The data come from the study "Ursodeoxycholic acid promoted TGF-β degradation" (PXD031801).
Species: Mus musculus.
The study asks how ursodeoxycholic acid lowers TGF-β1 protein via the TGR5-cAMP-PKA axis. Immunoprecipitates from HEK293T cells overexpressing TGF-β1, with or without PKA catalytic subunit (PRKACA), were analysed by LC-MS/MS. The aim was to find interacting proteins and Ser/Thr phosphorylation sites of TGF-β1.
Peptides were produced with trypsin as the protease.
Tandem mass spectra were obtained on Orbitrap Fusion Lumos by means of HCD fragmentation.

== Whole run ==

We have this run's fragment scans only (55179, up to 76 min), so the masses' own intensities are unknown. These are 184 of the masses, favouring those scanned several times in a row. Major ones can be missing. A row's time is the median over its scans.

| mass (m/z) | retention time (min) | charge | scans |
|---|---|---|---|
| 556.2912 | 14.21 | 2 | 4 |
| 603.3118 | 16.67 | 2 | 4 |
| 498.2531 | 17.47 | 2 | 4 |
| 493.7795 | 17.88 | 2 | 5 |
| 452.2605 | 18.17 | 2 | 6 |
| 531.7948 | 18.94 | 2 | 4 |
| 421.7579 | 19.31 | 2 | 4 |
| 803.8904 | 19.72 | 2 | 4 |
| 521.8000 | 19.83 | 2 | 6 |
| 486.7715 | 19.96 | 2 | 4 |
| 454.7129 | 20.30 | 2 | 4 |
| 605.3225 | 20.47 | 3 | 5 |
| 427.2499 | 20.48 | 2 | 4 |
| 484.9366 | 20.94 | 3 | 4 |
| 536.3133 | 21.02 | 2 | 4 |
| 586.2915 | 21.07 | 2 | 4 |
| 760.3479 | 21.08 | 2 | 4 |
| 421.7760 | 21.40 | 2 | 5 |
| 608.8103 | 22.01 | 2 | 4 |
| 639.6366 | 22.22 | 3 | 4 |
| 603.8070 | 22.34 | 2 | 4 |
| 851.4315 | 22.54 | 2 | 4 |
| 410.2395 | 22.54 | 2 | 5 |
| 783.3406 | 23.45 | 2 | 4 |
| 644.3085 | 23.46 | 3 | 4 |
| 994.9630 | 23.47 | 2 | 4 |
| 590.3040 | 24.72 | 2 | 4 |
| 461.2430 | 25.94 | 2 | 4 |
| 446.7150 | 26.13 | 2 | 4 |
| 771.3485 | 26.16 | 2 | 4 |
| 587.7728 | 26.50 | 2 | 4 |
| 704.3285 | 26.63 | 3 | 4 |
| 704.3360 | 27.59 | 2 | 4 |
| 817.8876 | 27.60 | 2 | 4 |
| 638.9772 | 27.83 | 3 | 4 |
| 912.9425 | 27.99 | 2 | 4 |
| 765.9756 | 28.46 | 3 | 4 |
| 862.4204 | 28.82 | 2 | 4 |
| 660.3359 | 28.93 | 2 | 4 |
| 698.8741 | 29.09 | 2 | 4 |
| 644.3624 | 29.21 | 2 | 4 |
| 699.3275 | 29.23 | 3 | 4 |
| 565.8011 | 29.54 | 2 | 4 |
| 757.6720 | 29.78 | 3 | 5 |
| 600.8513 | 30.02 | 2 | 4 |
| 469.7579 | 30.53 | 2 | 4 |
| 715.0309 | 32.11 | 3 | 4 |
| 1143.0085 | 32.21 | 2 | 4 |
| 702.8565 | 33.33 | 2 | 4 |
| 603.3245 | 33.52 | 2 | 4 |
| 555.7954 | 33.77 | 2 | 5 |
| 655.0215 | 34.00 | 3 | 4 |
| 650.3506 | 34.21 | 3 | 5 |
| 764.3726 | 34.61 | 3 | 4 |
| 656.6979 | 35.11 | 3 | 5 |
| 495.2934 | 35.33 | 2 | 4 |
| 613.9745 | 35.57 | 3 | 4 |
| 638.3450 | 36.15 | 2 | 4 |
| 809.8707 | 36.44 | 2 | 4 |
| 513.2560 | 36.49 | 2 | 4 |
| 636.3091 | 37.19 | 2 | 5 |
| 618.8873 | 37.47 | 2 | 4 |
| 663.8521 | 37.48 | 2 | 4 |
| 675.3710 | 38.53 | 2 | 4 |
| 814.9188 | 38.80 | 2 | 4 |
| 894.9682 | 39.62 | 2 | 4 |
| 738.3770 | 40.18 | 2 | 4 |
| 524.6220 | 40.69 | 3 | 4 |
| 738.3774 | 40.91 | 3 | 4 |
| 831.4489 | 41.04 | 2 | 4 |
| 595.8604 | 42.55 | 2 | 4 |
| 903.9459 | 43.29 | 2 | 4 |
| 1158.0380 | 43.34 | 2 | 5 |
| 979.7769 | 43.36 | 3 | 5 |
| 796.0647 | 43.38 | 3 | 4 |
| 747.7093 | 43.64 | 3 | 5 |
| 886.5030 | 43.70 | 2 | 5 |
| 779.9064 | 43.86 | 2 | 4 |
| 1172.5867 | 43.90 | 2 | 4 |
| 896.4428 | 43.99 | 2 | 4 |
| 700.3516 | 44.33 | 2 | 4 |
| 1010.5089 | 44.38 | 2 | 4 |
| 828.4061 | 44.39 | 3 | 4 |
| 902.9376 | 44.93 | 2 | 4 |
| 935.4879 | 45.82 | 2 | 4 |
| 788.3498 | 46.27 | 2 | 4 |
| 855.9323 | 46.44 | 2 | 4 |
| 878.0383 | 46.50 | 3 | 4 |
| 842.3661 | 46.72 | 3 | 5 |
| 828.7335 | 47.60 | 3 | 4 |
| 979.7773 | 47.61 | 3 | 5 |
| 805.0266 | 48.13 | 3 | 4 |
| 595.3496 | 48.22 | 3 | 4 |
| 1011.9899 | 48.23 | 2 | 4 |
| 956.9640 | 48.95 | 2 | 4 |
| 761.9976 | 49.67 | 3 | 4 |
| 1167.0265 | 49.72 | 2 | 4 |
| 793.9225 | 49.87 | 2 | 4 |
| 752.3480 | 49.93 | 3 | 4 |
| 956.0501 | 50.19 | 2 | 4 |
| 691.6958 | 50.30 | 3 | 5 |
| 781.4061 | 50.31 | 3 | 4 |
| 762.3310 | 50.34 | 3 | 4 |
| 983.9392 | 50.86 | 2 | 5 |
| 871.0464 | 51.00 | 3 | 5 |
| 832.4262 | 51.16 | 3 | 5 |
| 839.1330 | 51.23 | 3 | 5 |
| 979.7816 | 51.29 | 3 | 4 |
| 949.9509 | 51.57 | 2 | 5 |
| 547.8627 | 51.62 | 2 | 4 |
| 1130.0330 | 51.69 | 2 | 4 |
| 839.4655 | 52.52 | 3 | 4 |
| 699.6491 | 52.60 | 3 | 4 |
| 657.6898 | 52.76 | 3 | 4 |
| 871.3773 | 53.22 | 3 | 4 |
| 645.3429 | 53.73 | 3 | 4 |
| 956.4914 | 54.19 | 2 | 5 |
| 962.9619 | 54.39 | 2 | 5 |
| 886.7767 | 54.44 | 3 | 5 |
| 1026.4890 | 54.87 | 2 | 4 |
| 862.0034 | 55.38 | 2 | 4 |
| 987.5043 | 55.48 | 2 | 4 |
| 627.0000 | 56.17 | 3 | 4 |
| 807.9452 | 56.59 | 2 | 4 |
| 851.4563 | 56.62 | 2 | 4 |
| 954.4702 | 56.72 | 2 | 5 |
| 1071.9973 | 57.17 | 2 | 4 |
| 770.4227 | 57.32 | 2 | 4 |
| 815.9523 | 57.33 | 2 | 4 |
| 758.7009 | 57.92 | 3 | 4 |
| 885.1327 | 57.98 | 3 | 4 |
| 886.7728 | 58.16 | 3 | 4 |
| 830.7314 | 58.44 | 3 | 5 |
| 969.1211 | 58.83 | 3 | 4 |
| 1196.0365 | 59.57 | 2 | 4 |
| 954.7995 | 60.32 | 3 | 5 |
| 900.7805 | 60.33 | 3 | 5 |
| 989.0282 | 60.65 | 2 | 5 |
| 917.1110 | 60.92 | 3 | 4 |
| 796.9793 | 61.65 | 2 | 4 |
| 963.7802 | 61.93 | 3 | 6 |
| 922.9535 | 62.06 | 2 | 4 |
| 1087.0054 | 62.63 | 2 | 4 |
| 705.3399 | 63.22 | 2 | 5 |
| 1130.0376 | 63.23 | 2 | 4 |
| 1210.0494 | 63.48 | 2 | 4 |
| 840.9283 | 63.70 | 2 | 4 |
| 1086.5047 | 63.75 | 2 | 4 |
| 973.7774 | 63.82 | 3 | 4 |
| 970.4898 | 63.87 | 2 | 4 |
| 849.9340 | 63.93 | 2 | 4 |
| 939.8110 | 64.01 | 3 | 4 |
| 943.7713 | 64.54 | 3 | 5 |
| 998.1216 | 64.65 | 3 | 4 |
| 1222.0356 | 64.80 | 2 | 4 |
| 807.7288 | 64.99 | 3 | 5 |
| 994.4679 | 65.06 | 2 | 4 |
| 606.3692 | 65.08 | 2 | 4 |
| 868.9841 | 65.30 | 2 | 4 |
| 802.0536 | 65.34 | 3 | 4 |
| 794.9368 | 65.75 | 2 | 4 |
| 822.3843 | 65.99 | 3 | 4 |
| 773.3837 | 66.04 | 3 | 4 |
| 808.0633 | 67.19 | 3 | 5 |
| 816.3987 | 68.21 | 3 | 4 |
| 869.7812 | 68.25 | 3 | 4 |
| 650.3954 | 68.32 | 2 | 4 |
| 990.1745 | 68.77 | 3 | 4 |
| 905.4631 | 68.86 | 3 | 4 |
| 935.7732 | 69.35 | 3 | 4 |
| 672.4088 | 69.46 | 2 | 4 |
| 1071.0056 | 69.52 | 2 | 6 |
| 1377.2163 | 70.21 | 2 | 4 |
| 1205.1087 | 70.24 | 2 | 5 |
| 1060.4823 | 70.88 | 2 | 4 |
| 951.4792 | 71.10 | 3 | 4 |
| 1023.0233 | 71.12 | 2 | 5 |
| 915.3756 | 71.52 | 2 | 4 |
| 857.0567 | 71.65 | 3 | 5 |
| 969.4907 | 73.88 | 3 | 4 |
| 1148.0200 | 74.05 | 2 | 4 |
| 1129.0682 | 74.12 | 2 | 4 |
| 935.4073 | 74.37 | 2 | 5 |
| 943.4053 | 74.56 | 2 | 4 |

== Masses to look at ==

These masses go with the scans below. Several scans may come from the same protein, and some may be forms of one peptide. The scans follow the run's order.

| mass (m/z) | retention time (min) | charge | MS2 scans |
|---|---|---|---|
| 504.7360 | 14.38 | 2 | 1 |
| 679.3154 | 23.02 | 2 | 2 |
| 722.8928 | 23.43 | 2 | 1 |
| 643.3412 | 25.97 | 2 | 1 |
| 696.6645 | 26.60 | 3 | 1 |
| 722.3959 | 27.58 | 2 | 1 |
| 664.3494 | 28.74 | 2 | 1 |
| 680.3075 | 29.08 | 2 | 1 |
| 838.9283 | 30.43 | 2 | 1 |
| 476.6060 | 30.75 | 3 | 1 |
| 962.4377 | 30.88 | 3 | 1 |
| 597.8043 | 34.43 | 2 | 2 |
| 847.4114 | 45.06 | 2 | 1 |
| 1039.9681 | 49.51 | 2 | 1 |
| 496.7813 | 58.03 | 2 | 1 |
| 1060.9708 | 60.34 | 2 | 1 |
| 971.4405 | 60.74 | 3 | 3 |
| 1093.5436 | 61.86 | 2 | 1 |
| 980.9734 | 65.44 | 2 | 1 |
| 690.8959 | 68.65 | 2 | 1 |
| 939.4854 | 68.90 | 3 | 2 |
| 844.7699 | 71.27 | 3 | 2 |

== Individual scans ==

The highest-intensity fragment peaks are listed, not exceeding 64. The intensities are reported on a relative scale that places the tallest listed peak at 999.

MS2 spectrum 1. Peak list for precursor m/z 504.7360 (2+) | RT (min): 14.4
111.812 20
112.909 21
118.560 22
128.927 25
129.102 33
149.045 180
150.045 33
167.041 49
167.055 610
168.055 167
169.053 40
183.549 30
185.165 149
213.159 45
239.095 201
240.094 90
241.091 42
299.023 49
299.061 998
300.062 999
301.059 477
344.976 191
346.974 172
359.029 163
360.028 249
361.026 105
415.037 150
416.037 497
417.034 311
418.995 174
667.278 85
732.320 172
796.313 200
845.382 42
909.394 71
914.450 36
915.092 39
Suggested sequence: VLEEM(ox)ESR
Confidence in the match: very likely, 90%
Peak labels: 185.165 = a(2) | 213.159 = b(2) | 667.278 = y(5) | 732.320 = y(6)-CH4SO | 796.313 = y(6) | 909.394 = y(7)

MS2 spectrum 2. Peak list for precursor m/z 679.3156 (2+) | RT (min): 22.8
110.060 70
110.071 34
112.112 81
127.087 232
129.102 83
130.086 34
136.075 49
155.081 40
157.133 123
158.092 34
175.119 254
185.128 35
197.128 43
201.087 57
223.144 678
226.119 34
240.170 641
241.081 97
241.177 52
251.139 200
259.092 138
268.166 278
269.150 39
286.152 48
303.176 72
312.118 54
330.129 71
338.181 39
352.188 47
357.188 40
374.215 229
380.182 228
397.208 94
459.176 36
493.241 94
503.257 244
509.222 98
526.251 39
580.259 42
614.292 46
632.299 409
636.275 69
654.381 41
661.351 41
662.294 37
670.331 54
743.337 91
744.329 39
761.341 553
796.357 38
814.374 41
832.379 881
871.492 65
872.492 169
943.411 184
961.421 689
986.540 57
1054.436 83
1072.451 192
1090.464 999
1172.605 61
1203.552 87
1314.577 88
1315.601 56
Suggested sequence: (+26)-QLEEAEEEAQR
Confidence in the match: very likely, 85%
Peak labels: 127.087 = a(1) | 155.081 = b(1) | 158.092 = y(1)-NH3 | 175.119 = y(1) | 201.087 = internal EA | 240.170 = a(2) | 241.081 = internal EE-H2O | 251.139 = b(2)-NH3 | 259.092 = internal EE | 268.166 = b(2) | 286.152 = y(2)-NH3 | 303.176 = y(2) | 312.118 = internal EEA-H2O | 330.129 = internal EEA | 357.188 = y(3)-NH3 | 374.215 = y(3) | 380.182 = b(3)-NH3 | 397.208 = b(3) | 503.257 = y(4) | 509.222 = b(4)-NH3 | 526.251 = b(4) | 580.259 = b(5)-NH3 | 614.292 = y(5)-H2O | 632.299 = y(5) | 743.337 = y(6)-H2O | 761.341 = y(6) | 814.374 = y(7)-H2O | 832.379 = y(7) | 943.411 = y(8)-H2O | 961.421 = y(8) | 1072.451 = y(9)-H2O | 1090.464 = y(9) | 1203.552 = y(10)

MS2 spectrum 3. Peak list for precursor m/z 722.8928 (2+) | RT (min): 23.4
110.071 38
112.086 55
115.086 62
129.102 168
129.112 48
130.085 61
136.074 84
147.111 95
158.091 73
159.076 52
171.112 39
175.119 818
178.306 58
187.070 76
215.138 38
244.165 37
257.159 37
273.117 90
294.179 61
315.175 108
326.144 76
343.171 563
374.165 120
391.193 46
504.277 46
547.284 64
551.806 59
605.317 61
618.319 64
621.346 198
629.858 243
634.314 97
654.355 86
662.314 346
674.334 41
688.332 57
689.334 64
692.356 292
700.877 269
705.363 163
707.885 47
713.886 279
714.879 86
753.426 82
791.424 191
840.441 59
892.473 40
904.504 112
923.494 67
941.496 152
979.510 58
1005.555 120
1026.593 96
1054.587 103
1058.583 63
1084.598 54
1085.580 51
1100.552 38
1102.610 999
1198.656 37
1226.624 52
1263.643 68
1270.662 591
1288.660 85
Suggested sequence: GERPTLVSTLTDR
Confidence in the match: near certain, 99%
Peak labels: 112.086 = R-NH3 immonium | 129.112 = R immonium | 158.091 = y(1)-NH3 | 159.076 = a(2) | 175.119 = y(1) | 187.070 = b(2) | 215.138 = internal TL | 273.117 = y(2)-NH3 | 315.175 = a(3) | 326.144 = b(3)-NH3 | 343.171 = b(3) | 374.165 = y(3)-NH3 | 391.193 = y(3) | 504.277 = y(4) | 551.806 = y(10)(2+) | 621.346 = y(11)-NH3(2+) | 629.858 = y(11)(2+) | 654.355 = b(6) | 692.356 = y(6) | 713.886 = precursor-H2O(2+) | 753.426 = b(7) | 791.424 = y(7) | 904.504 = y(8) | 923.494 = b(9)-H2O | 941.496 = b(9) | 1005.555 = y(9) | 1026.593 = a(10) | 1054.587 = b(10) | 1084.598 = y(10)-H2O | 1085.580 = y(10)-NH3 | 1102.610 = y(10) | 1270.662 = b(12)

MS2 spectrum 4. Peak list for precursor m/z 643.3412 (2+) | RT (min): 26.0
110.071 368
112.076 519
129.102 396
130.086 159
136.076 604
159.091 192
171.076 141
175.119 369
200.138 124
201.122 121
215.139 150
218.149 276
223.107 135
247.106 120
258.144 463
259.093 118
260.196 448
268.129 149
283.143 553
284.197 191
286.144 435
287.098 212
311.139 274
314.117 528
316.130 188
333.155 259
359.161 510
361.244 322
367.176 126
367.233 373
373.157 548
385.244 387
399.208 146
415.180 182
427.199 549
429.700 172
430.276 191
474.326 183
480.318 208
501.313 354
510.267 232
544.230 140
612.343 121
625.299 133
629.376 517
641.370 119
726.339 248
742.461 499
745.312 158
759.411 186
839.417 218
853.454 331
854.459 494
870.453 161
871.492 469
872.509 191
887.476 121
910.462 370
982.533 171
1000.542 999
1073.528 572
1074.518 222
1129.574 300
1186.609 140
Suggested sequence: REEELQAALAR
Confidence in the match: very likely, 90%
Peak labels: 175.119 = y(1) | 430.276 = y(4) | 501.313 = y(5) | 544.230 = b(4) | 612.343 = y(6)-NH3 | 629.376 = y(6) | 742.461 = y(7) | 854.459 = y(8)-NH3 | 871.492 = y(8) | 982.533 = y(9)-H2O | 1000.542 = y(9) | 1129.574 = y(10)
Apparently also in the isolation window: HEM(ox)PPHIYAITDTAYR, 3+, precursor 644.31. Ions: 510.267 = y(4) | 726.339 = y(6) | 910.462 = y(8) | 1073.528 = y(9) | 1186.609 = y(10)

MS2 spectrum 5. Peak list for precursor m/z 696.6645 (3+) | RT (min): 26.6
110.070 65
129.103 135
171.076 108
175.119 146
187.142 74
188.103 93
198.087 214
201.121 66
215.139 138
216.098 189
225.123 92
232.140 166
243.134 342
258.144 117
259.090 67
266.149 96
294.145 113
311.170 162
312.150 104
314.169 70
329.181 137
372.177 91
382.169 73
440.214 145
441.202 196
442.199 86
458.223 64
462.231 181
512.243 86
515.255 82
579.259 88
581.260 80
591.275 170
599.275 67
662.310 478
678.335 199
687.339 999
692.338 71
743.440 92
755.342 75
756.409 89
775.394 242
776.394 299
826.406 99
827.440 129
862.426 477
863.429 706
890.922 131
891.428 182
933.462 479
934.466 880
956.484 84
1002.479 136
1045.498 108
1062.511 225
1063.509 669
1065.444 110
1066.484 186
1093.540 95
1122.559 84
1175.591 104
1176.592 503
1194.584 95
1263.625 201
Suggested sequence: unassigned

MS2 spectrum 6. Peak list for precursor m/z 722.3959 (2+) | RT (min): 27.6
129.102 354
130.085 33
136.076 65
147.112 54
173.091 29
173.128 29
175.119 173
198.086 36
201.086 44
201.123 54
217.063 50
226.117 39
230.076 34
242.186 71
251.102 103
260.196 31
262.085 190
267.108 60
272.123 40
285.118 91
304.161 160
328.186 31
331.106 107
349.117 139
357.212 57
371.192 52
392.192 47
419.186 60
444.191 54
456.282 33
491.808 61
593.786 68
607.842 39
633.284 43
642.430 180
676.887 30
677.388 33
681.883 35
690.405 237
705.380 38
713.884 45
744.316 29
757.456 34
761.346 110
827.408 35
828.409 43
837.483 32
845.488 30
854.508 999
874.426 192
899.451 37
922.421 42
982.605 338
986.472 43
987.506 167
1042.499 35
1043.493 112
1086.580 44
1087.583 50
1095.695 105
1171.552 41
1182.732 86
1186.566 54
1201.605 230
Suggested sequence: M(ox)NSIKPDLIQLR
Confidence in the match: very likely, 90%
Close rivals: LKDVLLQVDDER at M+1 - long shot, 5%
More than one peptide fits the precursor and some of the fragments.
Peak labels under the best match: 173.128 = internal SI-CO | 175.119 = y(1) | 198.086 = b(2)-CH4SO | 201.123 = internal SI | 242.186 = internal IK | 262.085 = b(2) | 285.118 = b(3)-CH4SO | 331.106 = b(3)-H2O | 349.117 = b(3) | 444.191 = b(4)-H2O | 491.808 = y(8)(2+) | 642.430 = y(5) | 690.405 = precursor-CH4SO(2+) | 713.884 = precursor-NH3(2+) | 757.456 = y(6) | 837.483 = y(7)-NH3 | 854.508 = y(7) | 982.605 = y(8) | 1095.695 = y(9)

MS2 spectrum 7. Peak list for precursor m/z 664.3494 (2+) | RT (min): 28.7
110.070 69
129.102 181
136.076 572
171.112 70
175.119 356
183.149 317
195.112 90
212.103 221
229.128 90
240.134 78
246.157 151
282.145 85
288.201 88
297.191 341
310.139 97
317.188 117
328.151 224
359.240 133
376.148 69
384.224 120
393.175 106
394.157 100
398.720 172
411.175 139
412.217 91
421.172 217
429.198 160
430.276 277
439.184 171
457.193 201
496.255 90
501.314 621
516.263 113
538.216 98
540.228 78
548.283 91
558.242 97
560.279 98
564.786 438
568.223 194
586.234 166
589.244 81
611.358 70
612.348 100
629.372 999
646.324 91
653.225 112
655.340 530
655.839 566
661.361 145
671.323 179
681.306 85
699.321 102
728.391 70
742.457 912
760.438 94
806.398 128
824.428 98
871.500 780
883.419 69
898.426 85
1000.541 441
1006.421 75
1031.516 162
Compared with scan 4, the neutral mass is about 42.02 Da heavier. Recurring here: that scan's y(1), y(4), y(5), y(6), y(7), y(8) and y(9).
Suggested sequence: (ac)-REEELQAALAR
Confidence in the match: very likely, 90%
Peak labels: 175.119 = y(1) | 229.128 = y(2)-NH3 | 246.157 = y(2) | 359.240 = y(3) | 384.224 = internal LQAA | 430.276 = y(4) | 501.314 = y(5) | 612.348 = y(6)-NH3 | 629.372 = y(6) | 655.340 = precursor-H2O(2+) | 655.839 = precursor-NH3(2+) | 742.457 = y(7) | 871.500 = y(8) | 898.426 = b(7) | 1000.541 = y(9)

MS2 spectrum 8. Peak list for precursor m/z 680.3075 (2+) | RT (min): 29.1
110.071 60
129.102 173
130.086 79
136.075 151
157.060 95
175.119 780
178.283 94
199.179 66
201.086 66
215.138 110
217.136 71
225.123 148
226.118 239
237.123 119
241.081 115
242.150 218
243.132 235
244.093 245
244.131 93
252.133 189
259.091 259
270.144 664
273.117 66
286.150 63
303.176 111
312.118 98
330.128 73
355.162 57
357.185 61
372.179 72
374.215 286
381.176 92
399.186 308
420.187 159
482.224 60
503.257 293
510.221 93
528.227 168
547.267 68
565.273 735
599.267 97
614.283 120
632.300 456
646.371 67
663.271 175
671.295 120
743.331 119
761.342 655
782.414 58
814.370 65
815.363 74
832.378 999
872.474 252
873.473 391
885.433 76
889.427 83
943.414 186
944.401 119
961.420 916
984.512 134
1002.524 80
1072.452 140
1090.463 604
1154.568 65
Compared with scan 2, this peptide measures about 1.98 Da heavier. The peaks in common include scan 2's y(2), y(3), y(4), y(5), y(6), y(7), y(8) and y(9). Shifted by that mass: that scan's b(1) to 157.060, b(2) to 270.144, b(3) to 399.186, b(4) to 528.227.
Suggested sequence: (fo)-QLEEAEEEAQR
Confidence in the match: very likely, 90%
Peak labels: 157.060 = b(1) | 175.119 = y(1) | 201.086 = internal EA | 215.138 = internal LE-CO | 225.123 = internal LE-H2O | 241.081 = internal EE-H2O | 242.150 = a(2) | 243.132 = internal LE | 252.133 = b(2)-H2O | 259.091 = internal EE | 270.144 = b(2) | 286.150 = y(2)-NH3 | 303.176 = y(2) | 312.118 = internal EEA-H2O | 330.128 = internal EEA | 357.185 = y(3)-NH3 | 372.179 = internal LEE | 374.215 = y(3) | 381.176 = y(6)(2+) | 399.186 = b(3) | 503.257 = y(4) | 510.221 = b(4)-H2O | 528.227 = b(4) | 599.267 = b(5) | 614.283 = y(5)-H2O | 632.300 = y(5) | 671.295 = precursor-H2O(2+) | 743.331 = y(6)-H2O | 761.342 = y(6) | 814.370 = y(7)-H2O | 832.378 = y(7) | 943.414 = y(8)-H2O | 944.401 = y(8)-NH3 | 961.420 = y(8) | 1072.452 = y(9)-H2O | 1090.463 = y(9)

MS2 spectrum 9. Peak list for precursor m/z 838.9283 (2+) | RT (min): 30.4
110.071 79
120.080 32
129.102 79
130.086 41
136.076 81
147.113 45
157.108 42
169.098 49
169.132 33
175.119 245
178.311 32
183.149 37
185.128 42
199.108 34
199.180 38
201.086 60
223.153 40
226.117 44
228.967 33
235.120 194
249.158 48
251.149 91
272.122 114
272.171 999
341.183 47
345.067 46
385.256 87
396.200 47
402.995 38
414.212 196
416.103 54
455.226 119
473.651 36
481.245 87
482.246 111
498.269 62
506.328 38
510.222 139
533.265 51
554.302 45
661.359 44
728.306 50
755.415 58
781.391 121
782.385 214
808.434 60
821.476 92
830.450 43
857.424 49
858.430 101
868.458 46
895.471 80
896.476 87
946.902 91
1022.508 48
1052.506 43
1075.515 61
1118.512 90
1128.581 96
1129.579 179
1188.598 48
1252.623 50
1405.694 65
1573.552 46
Suggested sequence: unidentified

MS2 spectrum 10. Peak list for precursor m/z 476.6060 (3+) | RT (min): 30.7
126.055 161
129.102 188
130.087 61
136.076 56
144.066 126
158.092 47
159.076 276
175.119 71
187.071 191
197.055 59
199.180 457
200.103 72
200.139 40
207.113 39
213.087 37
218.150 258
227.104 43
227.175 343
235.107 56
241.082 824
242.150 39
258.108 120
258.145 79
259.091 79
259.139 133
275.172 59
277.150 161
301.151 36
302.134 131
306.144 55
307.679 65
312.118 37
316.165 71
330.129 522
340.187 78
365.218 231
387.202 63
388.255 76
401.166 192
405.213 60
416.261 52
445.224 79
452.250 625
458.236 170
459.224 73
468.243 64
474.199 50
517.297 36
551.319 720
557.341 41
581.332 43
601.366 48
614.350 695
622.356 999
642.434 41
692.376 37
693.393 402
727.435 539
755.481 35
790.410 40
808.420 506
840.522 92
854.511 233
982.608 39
Relative to scan 6, this peptide measures about 15.98 Da lighter. Shared peaks include that scan's y(1), y(5), y(7) and y(8).
Suggested sequence: MNSIKPDLIQLR
Confidence in the match: very likely, 90%
Peak labels: 158.092 = y(1)-NH3 | 175.119 = y(1) | 416.261 = y(3) | 642.434 = y(5) | 854.511 = y(7) | 982.608 = y(8)

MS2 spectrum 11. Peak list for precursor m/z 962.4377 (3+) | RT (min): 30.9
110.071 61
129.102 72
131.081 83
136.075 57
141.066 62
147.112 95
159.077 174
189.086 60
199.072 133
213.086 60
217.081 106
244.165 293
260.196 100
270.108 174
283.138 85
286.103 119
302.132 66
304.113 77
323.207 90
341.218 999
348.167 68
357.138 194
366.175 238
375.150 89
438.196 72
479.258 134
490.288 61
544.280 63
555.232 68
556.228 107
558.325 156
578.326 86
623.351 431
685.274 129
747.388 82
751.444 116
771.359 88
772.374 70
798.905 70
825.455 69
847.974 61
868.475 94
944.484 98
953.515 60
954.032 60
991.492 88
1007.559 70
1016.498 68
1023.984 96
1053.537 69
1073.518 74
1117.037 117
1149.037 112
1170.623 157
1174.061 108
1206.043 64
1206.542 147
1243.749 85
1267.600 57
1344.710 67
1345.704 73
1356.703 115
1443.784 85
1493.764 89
Suggested sequence: ASESVDSYGN(deam)SFM(ox)HWYQQKPGQPPK
Confidence in the match: likely, 65%
Close rivals: ASESVDSYGNSFM(ox)HWYQQKPGQPPK at M+1 - long shot, 25%
Deamidation and a 13C precursor both add about 1 Da.
Peak labels under the best match: 110.071 = H immonium | 129.102 = y(1)-H2O | 131.081 = a(2) | 136.075 = Y immonium | 141.066 = b(2)-H2O | 147.112 = y(1) | 159.077 = b(2) | 189.086 = internal SE-CO | 199.072 = internal SE-H2O | 217.081 = internal SE | 244.165 = y(2) | 270.108 = b(3)-H2O | 283.138 = internal PGQ | 286.103 = internal SES-H2O | 302.132 = internal SVD | 304.113 = internal SES | 323.207 = y(3)-H2O | 341.218 = y(3) | 357.138 = b(4)-H2O | 375.150 = b(4) | 623.351 = y(6) | 747.388 = y(12)(2+) | 751.444 = y(7) | 1007.559 = y(9) | 1023.984 = y(17)(2+) | 1149.037 = y(19)(2+) | 1170.623 = y(10) | 1206.542 = y(20)(2+) | 1356.703 = y(11) | 1493.764 = y(12)

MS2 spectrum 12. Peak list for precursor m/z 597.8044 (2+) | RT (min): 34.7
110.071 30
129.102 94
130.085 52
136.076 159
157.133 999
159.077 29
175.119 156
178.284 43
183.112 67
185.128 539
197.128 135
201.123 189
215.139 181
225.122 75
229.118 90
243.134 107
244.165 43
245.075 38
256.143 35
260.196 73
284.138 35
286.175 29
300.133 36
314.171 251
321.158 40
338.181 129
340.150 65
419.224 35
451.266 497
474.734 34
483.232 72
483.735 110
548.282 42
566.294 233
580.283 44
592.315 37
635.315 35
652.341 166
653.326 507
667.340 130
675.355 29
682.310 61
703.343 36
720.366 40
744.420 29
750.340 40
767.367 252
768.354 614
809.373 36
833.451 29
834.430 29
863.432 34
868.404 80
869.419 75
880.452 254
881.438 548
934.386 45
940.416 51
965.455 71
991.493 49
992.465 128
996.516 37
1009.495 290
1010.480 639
Suggested sequence: ALELDSN(deam)LYR
Confidence in the match: near certain, 99%
Peak labels: 136.076 = Y immonium | 157.133 = a(2) | 175.119 = y(1) | 185.128 = b(2) | 201.123 = internal LD-CO | 215.139 = internal LE-CO | 225.122 = internal LE-H2O | 229.118 = internal LD | 243.134 = internal LE | 286.175 = a(3) | 314.171 = b(3) | 321.158 = y(2)-NH3 | 338.181 = y(2) | 451.266 = y(3) | 548.282 = y(4)-H2O | 566.294 = y(4) | 635.315 = y(5)-H2O | 653.326 = y(5) | 750.340 = y(6)-H2O | 768.354 = y(6) | 863.432 = y(7)-H2O | 881.438 = y(7) | 992.465 = y(8)-H2O | 1010.480 = y(8)

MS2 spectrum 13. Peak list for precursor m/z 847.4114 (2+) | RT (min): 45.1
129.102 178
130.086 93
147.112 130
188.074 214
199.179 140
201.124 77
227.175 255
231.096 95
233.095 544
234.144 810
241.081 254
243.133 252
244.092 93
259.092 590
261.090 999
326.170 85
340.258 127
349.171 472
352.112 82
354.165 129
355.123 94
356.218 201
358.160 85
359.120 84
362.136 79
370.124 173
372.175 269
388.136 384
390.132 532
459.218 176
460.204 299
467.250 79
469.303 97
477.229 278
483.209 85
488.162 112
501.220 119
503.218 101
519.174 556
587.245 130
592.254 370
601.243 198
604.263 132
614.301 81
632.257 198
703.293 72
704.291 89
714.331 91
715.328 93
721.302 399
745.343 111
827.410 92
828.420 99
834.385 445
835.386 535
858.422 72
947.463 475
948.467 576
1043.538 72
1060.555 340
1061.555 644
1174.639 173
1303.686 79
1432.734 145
Suggested sequence: FEEDLLLLEDQN(deam)SK
Confidence in the match: near certain, 99%
Peak labels: 129.102 = y(1)-H2O | 130.086 = y(1)-NH3 | 147.112 = y(1) | 234.144 = y(2) | 340.258 = internal LLL | 349.171 = y(3) | 356.218 = internal LLE | 358.160 = internal EDL | 359.120 = internal DQN(deam) | 459.218 = y(4)-H2O | 460.204 = y(4)-NH3 | 469.303 = internal LLLE | 477.229 = y(4) | 488.162 = internal EDQN(deam) | 592.254 = y(5) | 703.293 = y(6)-H2O | 721.302 = y(6) | 834.385 = y(7) | 947.463 = y(8) | 1043.538 = y(9)-NH3 | 1060.555 = y(9)

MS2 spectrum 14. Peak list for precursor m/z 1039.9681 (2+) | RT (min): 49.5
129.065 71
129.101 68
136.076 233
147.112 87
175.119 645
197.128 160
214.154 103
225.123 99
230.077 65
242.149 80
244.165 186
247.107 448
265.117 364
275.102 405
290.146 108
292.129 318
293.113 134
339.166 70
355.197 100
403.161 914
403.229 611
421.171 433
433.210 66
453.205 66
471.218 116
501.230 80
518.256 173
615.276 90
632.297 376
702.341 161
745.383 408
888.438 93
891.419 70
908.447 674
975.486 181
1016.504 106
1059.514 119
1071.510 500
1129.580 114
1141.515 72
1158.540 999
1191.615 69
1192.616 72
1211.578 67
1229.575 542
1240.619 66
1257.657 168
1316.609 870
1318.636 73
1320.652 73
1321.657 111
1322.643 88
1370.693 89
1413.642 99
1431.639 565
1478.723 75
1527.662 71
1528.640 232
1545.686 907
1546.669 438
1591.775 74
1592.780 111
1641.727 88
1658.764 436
Suggested sequence: EYQLNDSASYYLNDLDR
Confidence in the match: near certain, 99%
Peak labels: 136.076 = Y immonium | 175.119 = y(1) | 214.154 = internal QL-CO | 230.077 = internal ND | 242.149 = internal QL | 265.117 = a(2) | 275.102 = b(2)-H2O | 290.146 = y(2) | 292.129 = internal YQ | 293.113 = b(2) | 403.161 = b(3)-H2O | 403.229 = y(3) | 421.171 = b(3) | 471.218 = internal QLND | 501.230 = y(4)-NH3 | 518.256 = y(4) | 615.276 = y(5)-NH3 | 632.297 = y(5) | 745.383 = y(6) | 891.419 = y(7)-NH3 | 908.447 = y(7) | 1071.510 = y(8) | 1141.515 = y(9)-NH3 | 1158.540 = y(9) | 1211.578 = y(10)-H2O | 1229.575 = y(10) | 1316.609 = y(11) | 1431.639 = y(12) | 1527.662 = y(13)-H2O | 1528.640 = y(13)-NH3 | 1545.686 = y(13) | 1641.727 = y(14)-NH3 | 1658.764 = y(14)

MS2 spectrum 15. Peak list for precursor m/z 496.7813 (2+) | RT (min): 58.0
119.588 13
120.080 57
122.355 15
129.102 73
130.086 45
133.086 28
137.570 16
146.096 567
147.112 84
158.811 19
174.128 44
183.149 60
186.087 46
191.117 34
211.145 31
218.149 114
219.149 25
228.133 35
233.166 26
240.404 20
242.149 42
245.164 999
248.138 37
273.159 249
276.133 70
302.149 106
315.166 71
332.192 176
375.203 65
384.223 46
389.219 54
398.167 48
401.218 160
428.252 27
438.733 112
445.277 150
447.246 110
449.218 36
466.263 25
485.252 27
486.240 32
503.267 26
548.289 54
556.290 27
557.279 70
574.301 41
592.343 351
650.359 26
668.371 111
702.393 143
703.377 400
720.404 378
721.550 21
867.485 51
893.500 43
Suggested sequence: not identified

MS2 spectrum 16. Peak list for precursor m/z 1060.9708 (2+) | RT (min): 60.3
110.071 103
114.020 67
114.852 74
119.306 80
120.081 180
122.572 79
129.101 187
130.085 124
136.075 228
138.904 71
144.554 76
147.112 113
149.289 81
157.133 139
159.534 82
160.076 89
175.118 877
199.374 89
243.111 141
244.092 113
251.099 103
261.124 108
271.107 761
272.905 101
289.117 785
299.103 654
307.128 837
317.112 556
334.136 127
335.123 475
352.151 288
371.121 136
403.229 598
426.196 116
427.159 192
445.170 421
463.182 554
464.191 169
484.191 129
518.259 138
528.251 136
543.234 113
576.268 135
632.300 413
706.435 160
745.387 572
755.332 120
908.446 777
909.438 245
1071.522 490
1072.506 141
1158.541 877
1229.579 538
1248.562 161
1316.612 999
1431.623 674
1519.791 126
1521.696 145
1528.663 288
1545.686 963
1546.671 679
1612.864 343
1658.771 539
Against scan 14, the neutral mass is about 42.01 Da heavier. Shared peaks include scan 14's y(7), y(8), y(9), y(10), y(11), y(12), y(13) and y(14). Moved by the same mass: that scan's b(2) to 335.123, b(3) to 463.182.
Suggested sequence: (ac)-EYQLNDSASYYLNDLDR
Confidence in the match: likely, 80%
Peak labels: 136.075 = Y immonium | 175.118 = y(1) | 307.128 = a(2) | 317.112 = b(2)-H2O | 335.123 = b(2) | 403.229 = y(3) | 445.170 = b(3)-H2O | 463.182 = b(3) | 518.259 = y(4) | 576.268 = b(4) | 632.300 = y(5) | 745.387 = y(6) | 908.446 = y(7) | 1071.522 = y(8) | 1158.541 = y(9) | 1229.579 = y(10) | 1316.612 = y(11) | 1431.623 = y(12) | 1528.663 = y(13)-NH3 | 1545.686 = y(13) | 1658.771 = y(14)

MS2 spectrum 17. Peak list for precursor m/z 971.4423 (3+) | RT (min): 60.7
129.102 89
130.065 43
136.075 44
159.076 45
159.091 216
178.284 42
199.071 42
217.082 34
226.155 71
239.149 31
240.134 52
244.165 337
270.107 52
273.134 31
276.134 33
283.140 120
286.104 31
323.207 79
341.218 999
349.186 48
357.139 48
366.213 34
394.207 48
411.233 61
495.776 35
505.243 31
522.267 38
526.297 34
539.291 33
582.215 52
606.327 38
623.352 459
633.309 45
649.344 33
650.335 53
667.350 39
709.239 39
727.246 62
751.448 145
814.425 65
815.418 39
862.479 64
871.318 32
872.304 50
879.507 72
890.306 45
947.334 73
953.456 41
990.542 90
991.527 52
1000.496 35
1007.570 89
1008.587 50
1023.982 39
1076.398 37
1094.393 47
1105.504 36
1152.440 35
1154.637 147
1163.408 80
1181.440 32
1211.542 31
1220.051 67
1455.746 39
Suggested sequence: ASESVDS(fo)YGNSFM(ox)HWYQQKPGQPPK
Confidence in the match: long shot, 15%
Close rivals: ASESVDSYGNS(fo)FM(ox)HWYQQKPGQPPK - long shot, 15%
The doubt is over which residue is modified.
Peak labels under the best match: 129.102 = y(1)-H2O | 136.075 = Y immonium | 159.076 = b(2) | 159.091 = W immonium | 199.071 = internal SE-H2O | 217.082 = internal SE | 226.155 = y(2)-H2O | 244.165 = y(2) | 270.107 = b(3)-H2O | 283.140 = internal PGQ | 323.207 = y(3)-H2O | 341.218 = y(3) | 357.139 = b(4)-H2O | 411.233 = internal QKPG | 495.776 = y(9)-NH3(2+) | 526.297 = y(5) | 606.327 = y(6)-NH3 | 623.352 = y(6) | 751.448 = y(7) | 862.479 = y(8)-NH3 | 879.507 = y(8) | 990.542 = y(9)-NH3 | 1007.570 = y(9) | 1211.542 = y(20)-NH3(2+) | 1220.051 = y(20)(2+)

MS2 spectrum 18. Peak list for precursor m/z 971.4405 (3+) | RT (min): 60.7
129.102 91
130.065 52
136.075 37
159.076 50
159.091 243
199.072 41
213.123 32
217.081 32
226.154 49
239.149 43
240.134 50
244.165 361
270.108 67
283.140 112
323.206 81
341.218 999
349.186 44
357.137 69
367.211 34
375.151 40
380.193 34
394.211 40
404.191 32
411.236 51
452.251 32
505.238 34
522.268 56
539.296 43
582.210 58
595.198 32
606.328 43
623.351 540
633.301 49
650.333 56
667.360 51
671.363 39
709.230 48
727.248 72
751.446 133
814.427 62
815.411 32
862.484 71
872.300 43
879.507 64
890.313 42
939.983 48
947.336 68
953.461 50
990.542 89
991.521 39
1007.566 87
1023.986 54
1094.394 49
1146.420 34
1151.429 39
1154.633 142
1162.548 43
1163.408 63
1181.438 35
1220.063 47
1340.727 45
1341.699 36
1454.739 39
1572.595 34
Suggested sequence: ASESVDS(fo)YGNSFM(ox)HWYQQKPGQPPK
Confidence in the match: long shot, 15%
Close rivals: ASESVDSYGNS(fo)FM(ox)HWYQQKPGQPPK - long shot, 15%
The doubt is over which residue is modified.
Peak labels under the best match: 129.102 = y(1)-H2O | 136.075 = Y immonium | 159.076 = b(2) | 159.091 = W immonium | 199.072 = internal SE-H2O | 217.081 = internal SE | 226.154 = y(2)-H2O | 244.165 = y(2) | 270.108 = b(3)-H2O | 283.140 = internal PGQ | 323.206 = y(3)-H2O | 341.218 = y(3) | 357.137 = b(4)-H2O | 375.151 = b(4) | 380.193 = internal PGQP | 411.236 = internal QKPG | 452.251 = y(4)-NH3 | 606.328 = y(6)-NH3 | 623.351 = y(6) | 751.446 = y(7) | 862.484 = y(8)-NH3 | 879.507 = y(8) | 990.542 = y(9)-NH3 | 1007.566 = y(9)

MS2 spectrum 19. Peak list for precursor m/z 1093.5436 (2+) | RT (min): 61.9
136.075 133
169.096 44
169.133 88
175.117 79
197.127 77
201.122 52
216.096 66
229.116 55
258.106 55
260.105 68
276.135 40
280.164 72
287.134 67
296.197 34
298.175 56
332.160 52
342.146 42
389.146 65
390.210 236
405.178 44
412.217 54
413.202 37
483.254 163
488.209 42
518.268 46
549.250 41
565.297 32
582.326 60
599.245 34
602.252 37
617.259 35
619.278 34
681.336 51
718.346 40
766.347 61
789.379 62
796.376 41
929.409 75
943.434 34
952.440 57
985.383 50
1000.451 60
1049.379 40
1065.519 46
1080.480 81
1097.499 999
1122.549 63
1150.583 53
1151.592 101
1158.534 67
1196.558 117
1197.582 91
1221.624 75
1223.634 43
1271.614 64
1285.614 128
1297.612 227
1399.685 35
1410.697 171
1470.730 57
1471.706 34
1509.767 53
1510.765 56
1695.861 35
Suggested sequence: GHPVTNAVITVPAYFNDSQR
Confidence in the match: very likely, 90%
Peak labels: 136.075 = Y immonium | 169.096 = internal PA | 169.133 = internal PV-CO | 175.117 = y(1) | 197.127 = internal PV | 201.122 = internal VT | 216.096 = internal TN | 280.164 = internal PVT-H2O | 287.134 = internal TNA | 298.175 = internal PVT | 332.160 = internal PAY | 390.210 = y(3) | 412.217 = internal PVTN | 483.254 = internal PVTNA | 488.209 = y(4)-NH3 | 582.326 = internal PVTNAV | 602.252 = y(5)-NH3 | 619.278 = y(5) | 766.347 = y(6) | 929.409 = y(7) | 1000.451 = y(8) | 1080.480 = y(9)-NH3 | 1097.499 = y(9) | 1196.558 = y(10) | 1297.612 = y(11) | 1410.697 = y(12) | 1509.767 = y(13) | 1510.765 = y(13)+i

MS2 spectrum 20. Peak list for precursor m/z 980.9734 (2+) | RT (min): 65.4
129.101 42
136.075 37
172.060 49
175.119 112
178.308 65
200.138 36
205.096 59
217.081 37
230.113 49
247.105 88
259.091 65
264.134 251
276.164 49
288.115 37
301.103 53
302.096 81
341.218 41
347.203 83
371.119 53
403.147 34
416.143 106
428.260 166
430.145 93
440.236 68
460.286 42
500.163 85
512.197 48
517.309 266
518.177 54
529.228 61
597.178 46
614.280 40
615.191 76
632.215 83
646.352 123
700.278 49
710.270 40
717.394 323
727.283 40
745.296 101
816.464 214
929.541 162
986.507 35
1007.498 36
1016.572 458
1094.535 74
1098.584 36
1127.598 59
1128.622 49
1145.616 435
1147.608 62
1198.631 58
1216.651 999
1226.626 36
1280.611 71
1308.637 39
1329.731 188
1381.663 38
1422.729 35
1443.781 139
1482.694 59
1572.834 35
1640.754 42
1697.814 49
Suggested sequence: DTN(deam)GENIAESLVAEGLATR
Confidence in the match: near certain, 98%
Peak labels: 175.119 = y(1) | 217.081 = b(2) | 276.164 = y(2) | 302.096 = internal N(deam)GE | 347.203 = y(3) | 371.119 = b(4)-H2O | 403.147 = internal TN(deam)GE | 416.143 = internal N(deam)GEN | 460.286 = y(4) | 500.163 = b(5)-H2O | 517.309 = y(5) | 518.177 = b(5) | 615.191 = b(6)-NH3 | 632.215 = b(6) | 646.352 = y(6) | 717.394 = y(7) | 727.283 = b(7)-H2O | 745.296 = b(7) | 816.464 = y(8) | 929.541 = y(9) | 1016.572 = y(10) | 1127.598 = y(11)-H2O | 1145.616 = y(11) | 1198.631 = y(12)-H2O | 1216.651 = y(12) | 1329.731 = y(13) | 1443.781 = y(14) | 1572.834 = y(15)

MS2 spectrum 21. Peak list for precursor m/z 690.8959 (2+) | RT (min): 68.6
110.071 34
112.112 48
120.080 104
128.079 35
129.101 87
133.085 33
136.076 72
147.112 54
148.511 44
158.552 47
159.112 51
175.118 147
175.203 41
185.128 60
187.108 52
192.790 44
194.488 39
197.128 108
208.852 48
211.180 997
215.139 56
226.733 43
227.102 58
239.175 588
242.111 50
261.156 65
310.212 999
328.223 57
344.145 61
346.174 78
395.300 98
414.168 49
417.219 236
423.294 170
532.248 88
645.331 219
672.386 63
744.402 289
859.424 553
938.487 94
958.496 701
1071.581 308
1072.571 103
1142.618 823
Suggested sequence: (+26)-LVAIVDVIDQNR
Confidence in the match: likely, 80%
Peak labels: 112.112 = a(1) | 175.118 = y(1) | 185.128 = internal AI | 211.180 = a(2) | 239.175 = b(2) | 310.212 = b(3) | 395.300 = a(4) | 417.219 = y(3) | 423.294 = b(4) | 532.248 = y(4) | 645.331 = y(5) | 744.402 = y(6) | 859.424 = y(7) | 958.496 = y(8) | 1071.581 = y(9) | 1142.618 = y(10)

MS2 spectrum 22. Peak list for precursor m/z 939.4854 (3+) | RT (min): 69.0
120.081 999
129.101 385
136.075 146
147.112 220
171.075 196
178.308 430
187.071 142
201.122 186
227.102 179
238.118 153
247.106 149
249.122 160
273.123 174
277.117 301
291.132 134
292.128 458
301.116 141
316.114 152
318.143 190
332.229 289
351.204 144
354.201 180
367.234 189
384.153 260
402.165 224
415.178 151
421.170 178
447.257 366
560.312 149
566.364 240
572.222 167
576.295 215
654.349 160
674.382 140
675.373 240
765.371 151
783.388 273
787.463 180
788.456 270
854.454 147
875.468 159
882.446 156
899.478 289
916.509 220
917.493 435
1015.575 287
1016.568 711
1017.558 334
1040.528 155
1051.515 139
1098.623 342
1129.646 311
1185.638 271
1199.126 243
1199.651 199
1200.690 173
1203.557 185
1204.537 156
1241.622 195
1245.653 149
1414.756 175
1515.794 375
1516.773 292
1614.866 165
Suggested sequence: NGFEPASLKEEVGEEAIVELVEN(deam)GKK
Confidence in the match: very likely, 90%
Peak labels: 120.081 = F immonium | 129.101 = y(1)-H2O | 147.112 = y(1) | 316.114 = internal GEE | 332.229 = y(3) | 447.257 = y(4) | 576.295 = y(5) | 675.373 = y(6) | 788.456 = y(7) | 899.478 = y(8)-H2O | 917.493 = y(8) | 1016.568 = y(9) | 1129.646 = y(10) | 1200.690 = y(11) | 1515.794 = y(14) | 1614.866 = y(15)

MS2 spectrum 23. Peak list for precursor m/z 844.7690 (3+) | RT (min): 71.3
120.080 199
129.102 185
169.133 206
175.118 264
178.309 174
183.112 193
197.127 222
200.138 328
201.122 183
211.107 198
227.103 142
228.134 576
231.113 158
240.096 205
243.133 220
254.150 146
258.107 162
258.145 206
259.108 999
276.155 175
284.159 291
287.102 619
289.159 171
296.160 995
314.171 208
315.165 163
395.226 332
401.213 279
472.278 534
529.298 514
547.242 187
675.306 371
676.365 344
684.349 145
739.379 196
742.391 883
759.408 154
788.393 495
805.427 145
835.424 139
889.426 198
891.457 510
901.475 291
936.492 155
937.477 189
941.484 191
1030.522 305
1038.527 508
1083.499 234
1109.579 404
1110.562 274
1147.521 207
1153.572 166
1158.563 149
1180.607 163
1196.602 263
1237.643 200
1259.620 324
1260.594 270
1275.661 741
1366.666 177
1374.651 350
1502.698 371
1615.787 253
Suggested sequence: NLSPVVSNELLEQAFSQFGPVEK
Confidence in the match: very likely, 90%
Peak labels: 120.080 = F immonium | 129.102 = y(1)-H2O | 200.138 = a(2) | 211.107 = b(2)-NH3 | 228.134 = b(2) | 254.150 = internal GPV | 258.145 = y(2)-H2O | 276.155 = y(2) | 284.159 = internal SPV | 315.165 = b(3) | 472.278 = y(4) | 529.298 = y(5) | 676.365 = y(6) | 891.457 = y(8) | 1038.527 = y(9) | 1109.579 = y(10) | 1366.666 = y(12)

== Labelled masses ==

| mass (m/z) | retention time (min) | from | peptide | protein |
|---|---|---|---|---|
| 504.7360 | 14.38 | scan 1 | VLEEM(ox)ESR | Lin7c |
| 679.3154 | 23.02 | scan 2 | (+26)-QLEEAEEEAQR | - |
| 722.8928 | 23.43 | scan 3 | GERPTLVSTLTDR | - |
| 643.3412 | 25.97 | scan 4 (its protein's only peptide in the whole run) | REEELQAALAR | Myh9 (rests on one peptide) |
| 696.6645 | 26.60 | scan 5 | unknown | - |
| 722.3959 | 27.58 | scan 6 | M(ox)NSIKPDLIQLR | - |
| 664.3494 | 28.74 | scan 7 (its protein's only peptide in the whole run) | (ac)-REEELQAALAR | Myh9 (rests on one peptide) |
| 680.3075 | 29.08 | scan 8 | (fo)-QLEEAEEEAQR | - |
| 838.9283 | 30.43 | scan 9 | unknown | - |
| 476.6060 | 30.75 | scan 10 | MNSIKPDLIQLR | - |
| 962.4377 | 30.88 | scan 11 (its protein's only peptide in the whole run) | ASESVDSYGN(deam)SFM(ox)HWYQQKPGQPPK (uncertain) | MAb 44B1 light chain (A0A0E4B213) (rests on one peptide) |
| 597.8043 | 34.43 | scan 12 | ALELDSN(deam)LYR | - |
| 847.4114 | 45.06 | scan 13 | FEEDLLLLEDQN(deam)SK | - |
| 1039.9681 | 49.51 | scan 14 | EYQLNDSASYYLNDLDR | - |
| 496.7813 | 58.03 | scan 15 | unknown | - |
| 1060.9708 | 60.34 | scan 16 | (ac)-EYQLNDSASYYLNDLDR (uncertain) | - |
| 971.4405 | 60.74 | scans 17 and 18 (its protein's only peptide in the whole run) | ASESVDS(fo)YGNSFM(ox)HWYQQKPGQPPK (only a guess) | MAb 44B1 light chain (A0A0E4B213), if the peptide is right (rests on one peptide) |
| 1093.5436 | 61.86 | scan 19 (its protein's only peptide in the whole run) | GHPVTNAVITVPAYFNDSQR | Hspa1a (or a close relative) (rests on one peptide) |
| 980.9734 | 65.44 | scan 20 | DTN(deam)GENIAESLVAEGLATR | Snd1 |
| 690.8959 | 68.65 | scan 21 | (+26)-LVAIVDVIDQNR (uncertain) | - |
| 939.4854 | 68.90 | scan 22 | NGFEPASLKEEVGEEAIVELVEN(deam)GKK | Myh9 |
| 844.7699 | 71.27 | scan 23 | NLSPVVSNELLEQAFSQFGPVEK | Pspc1 |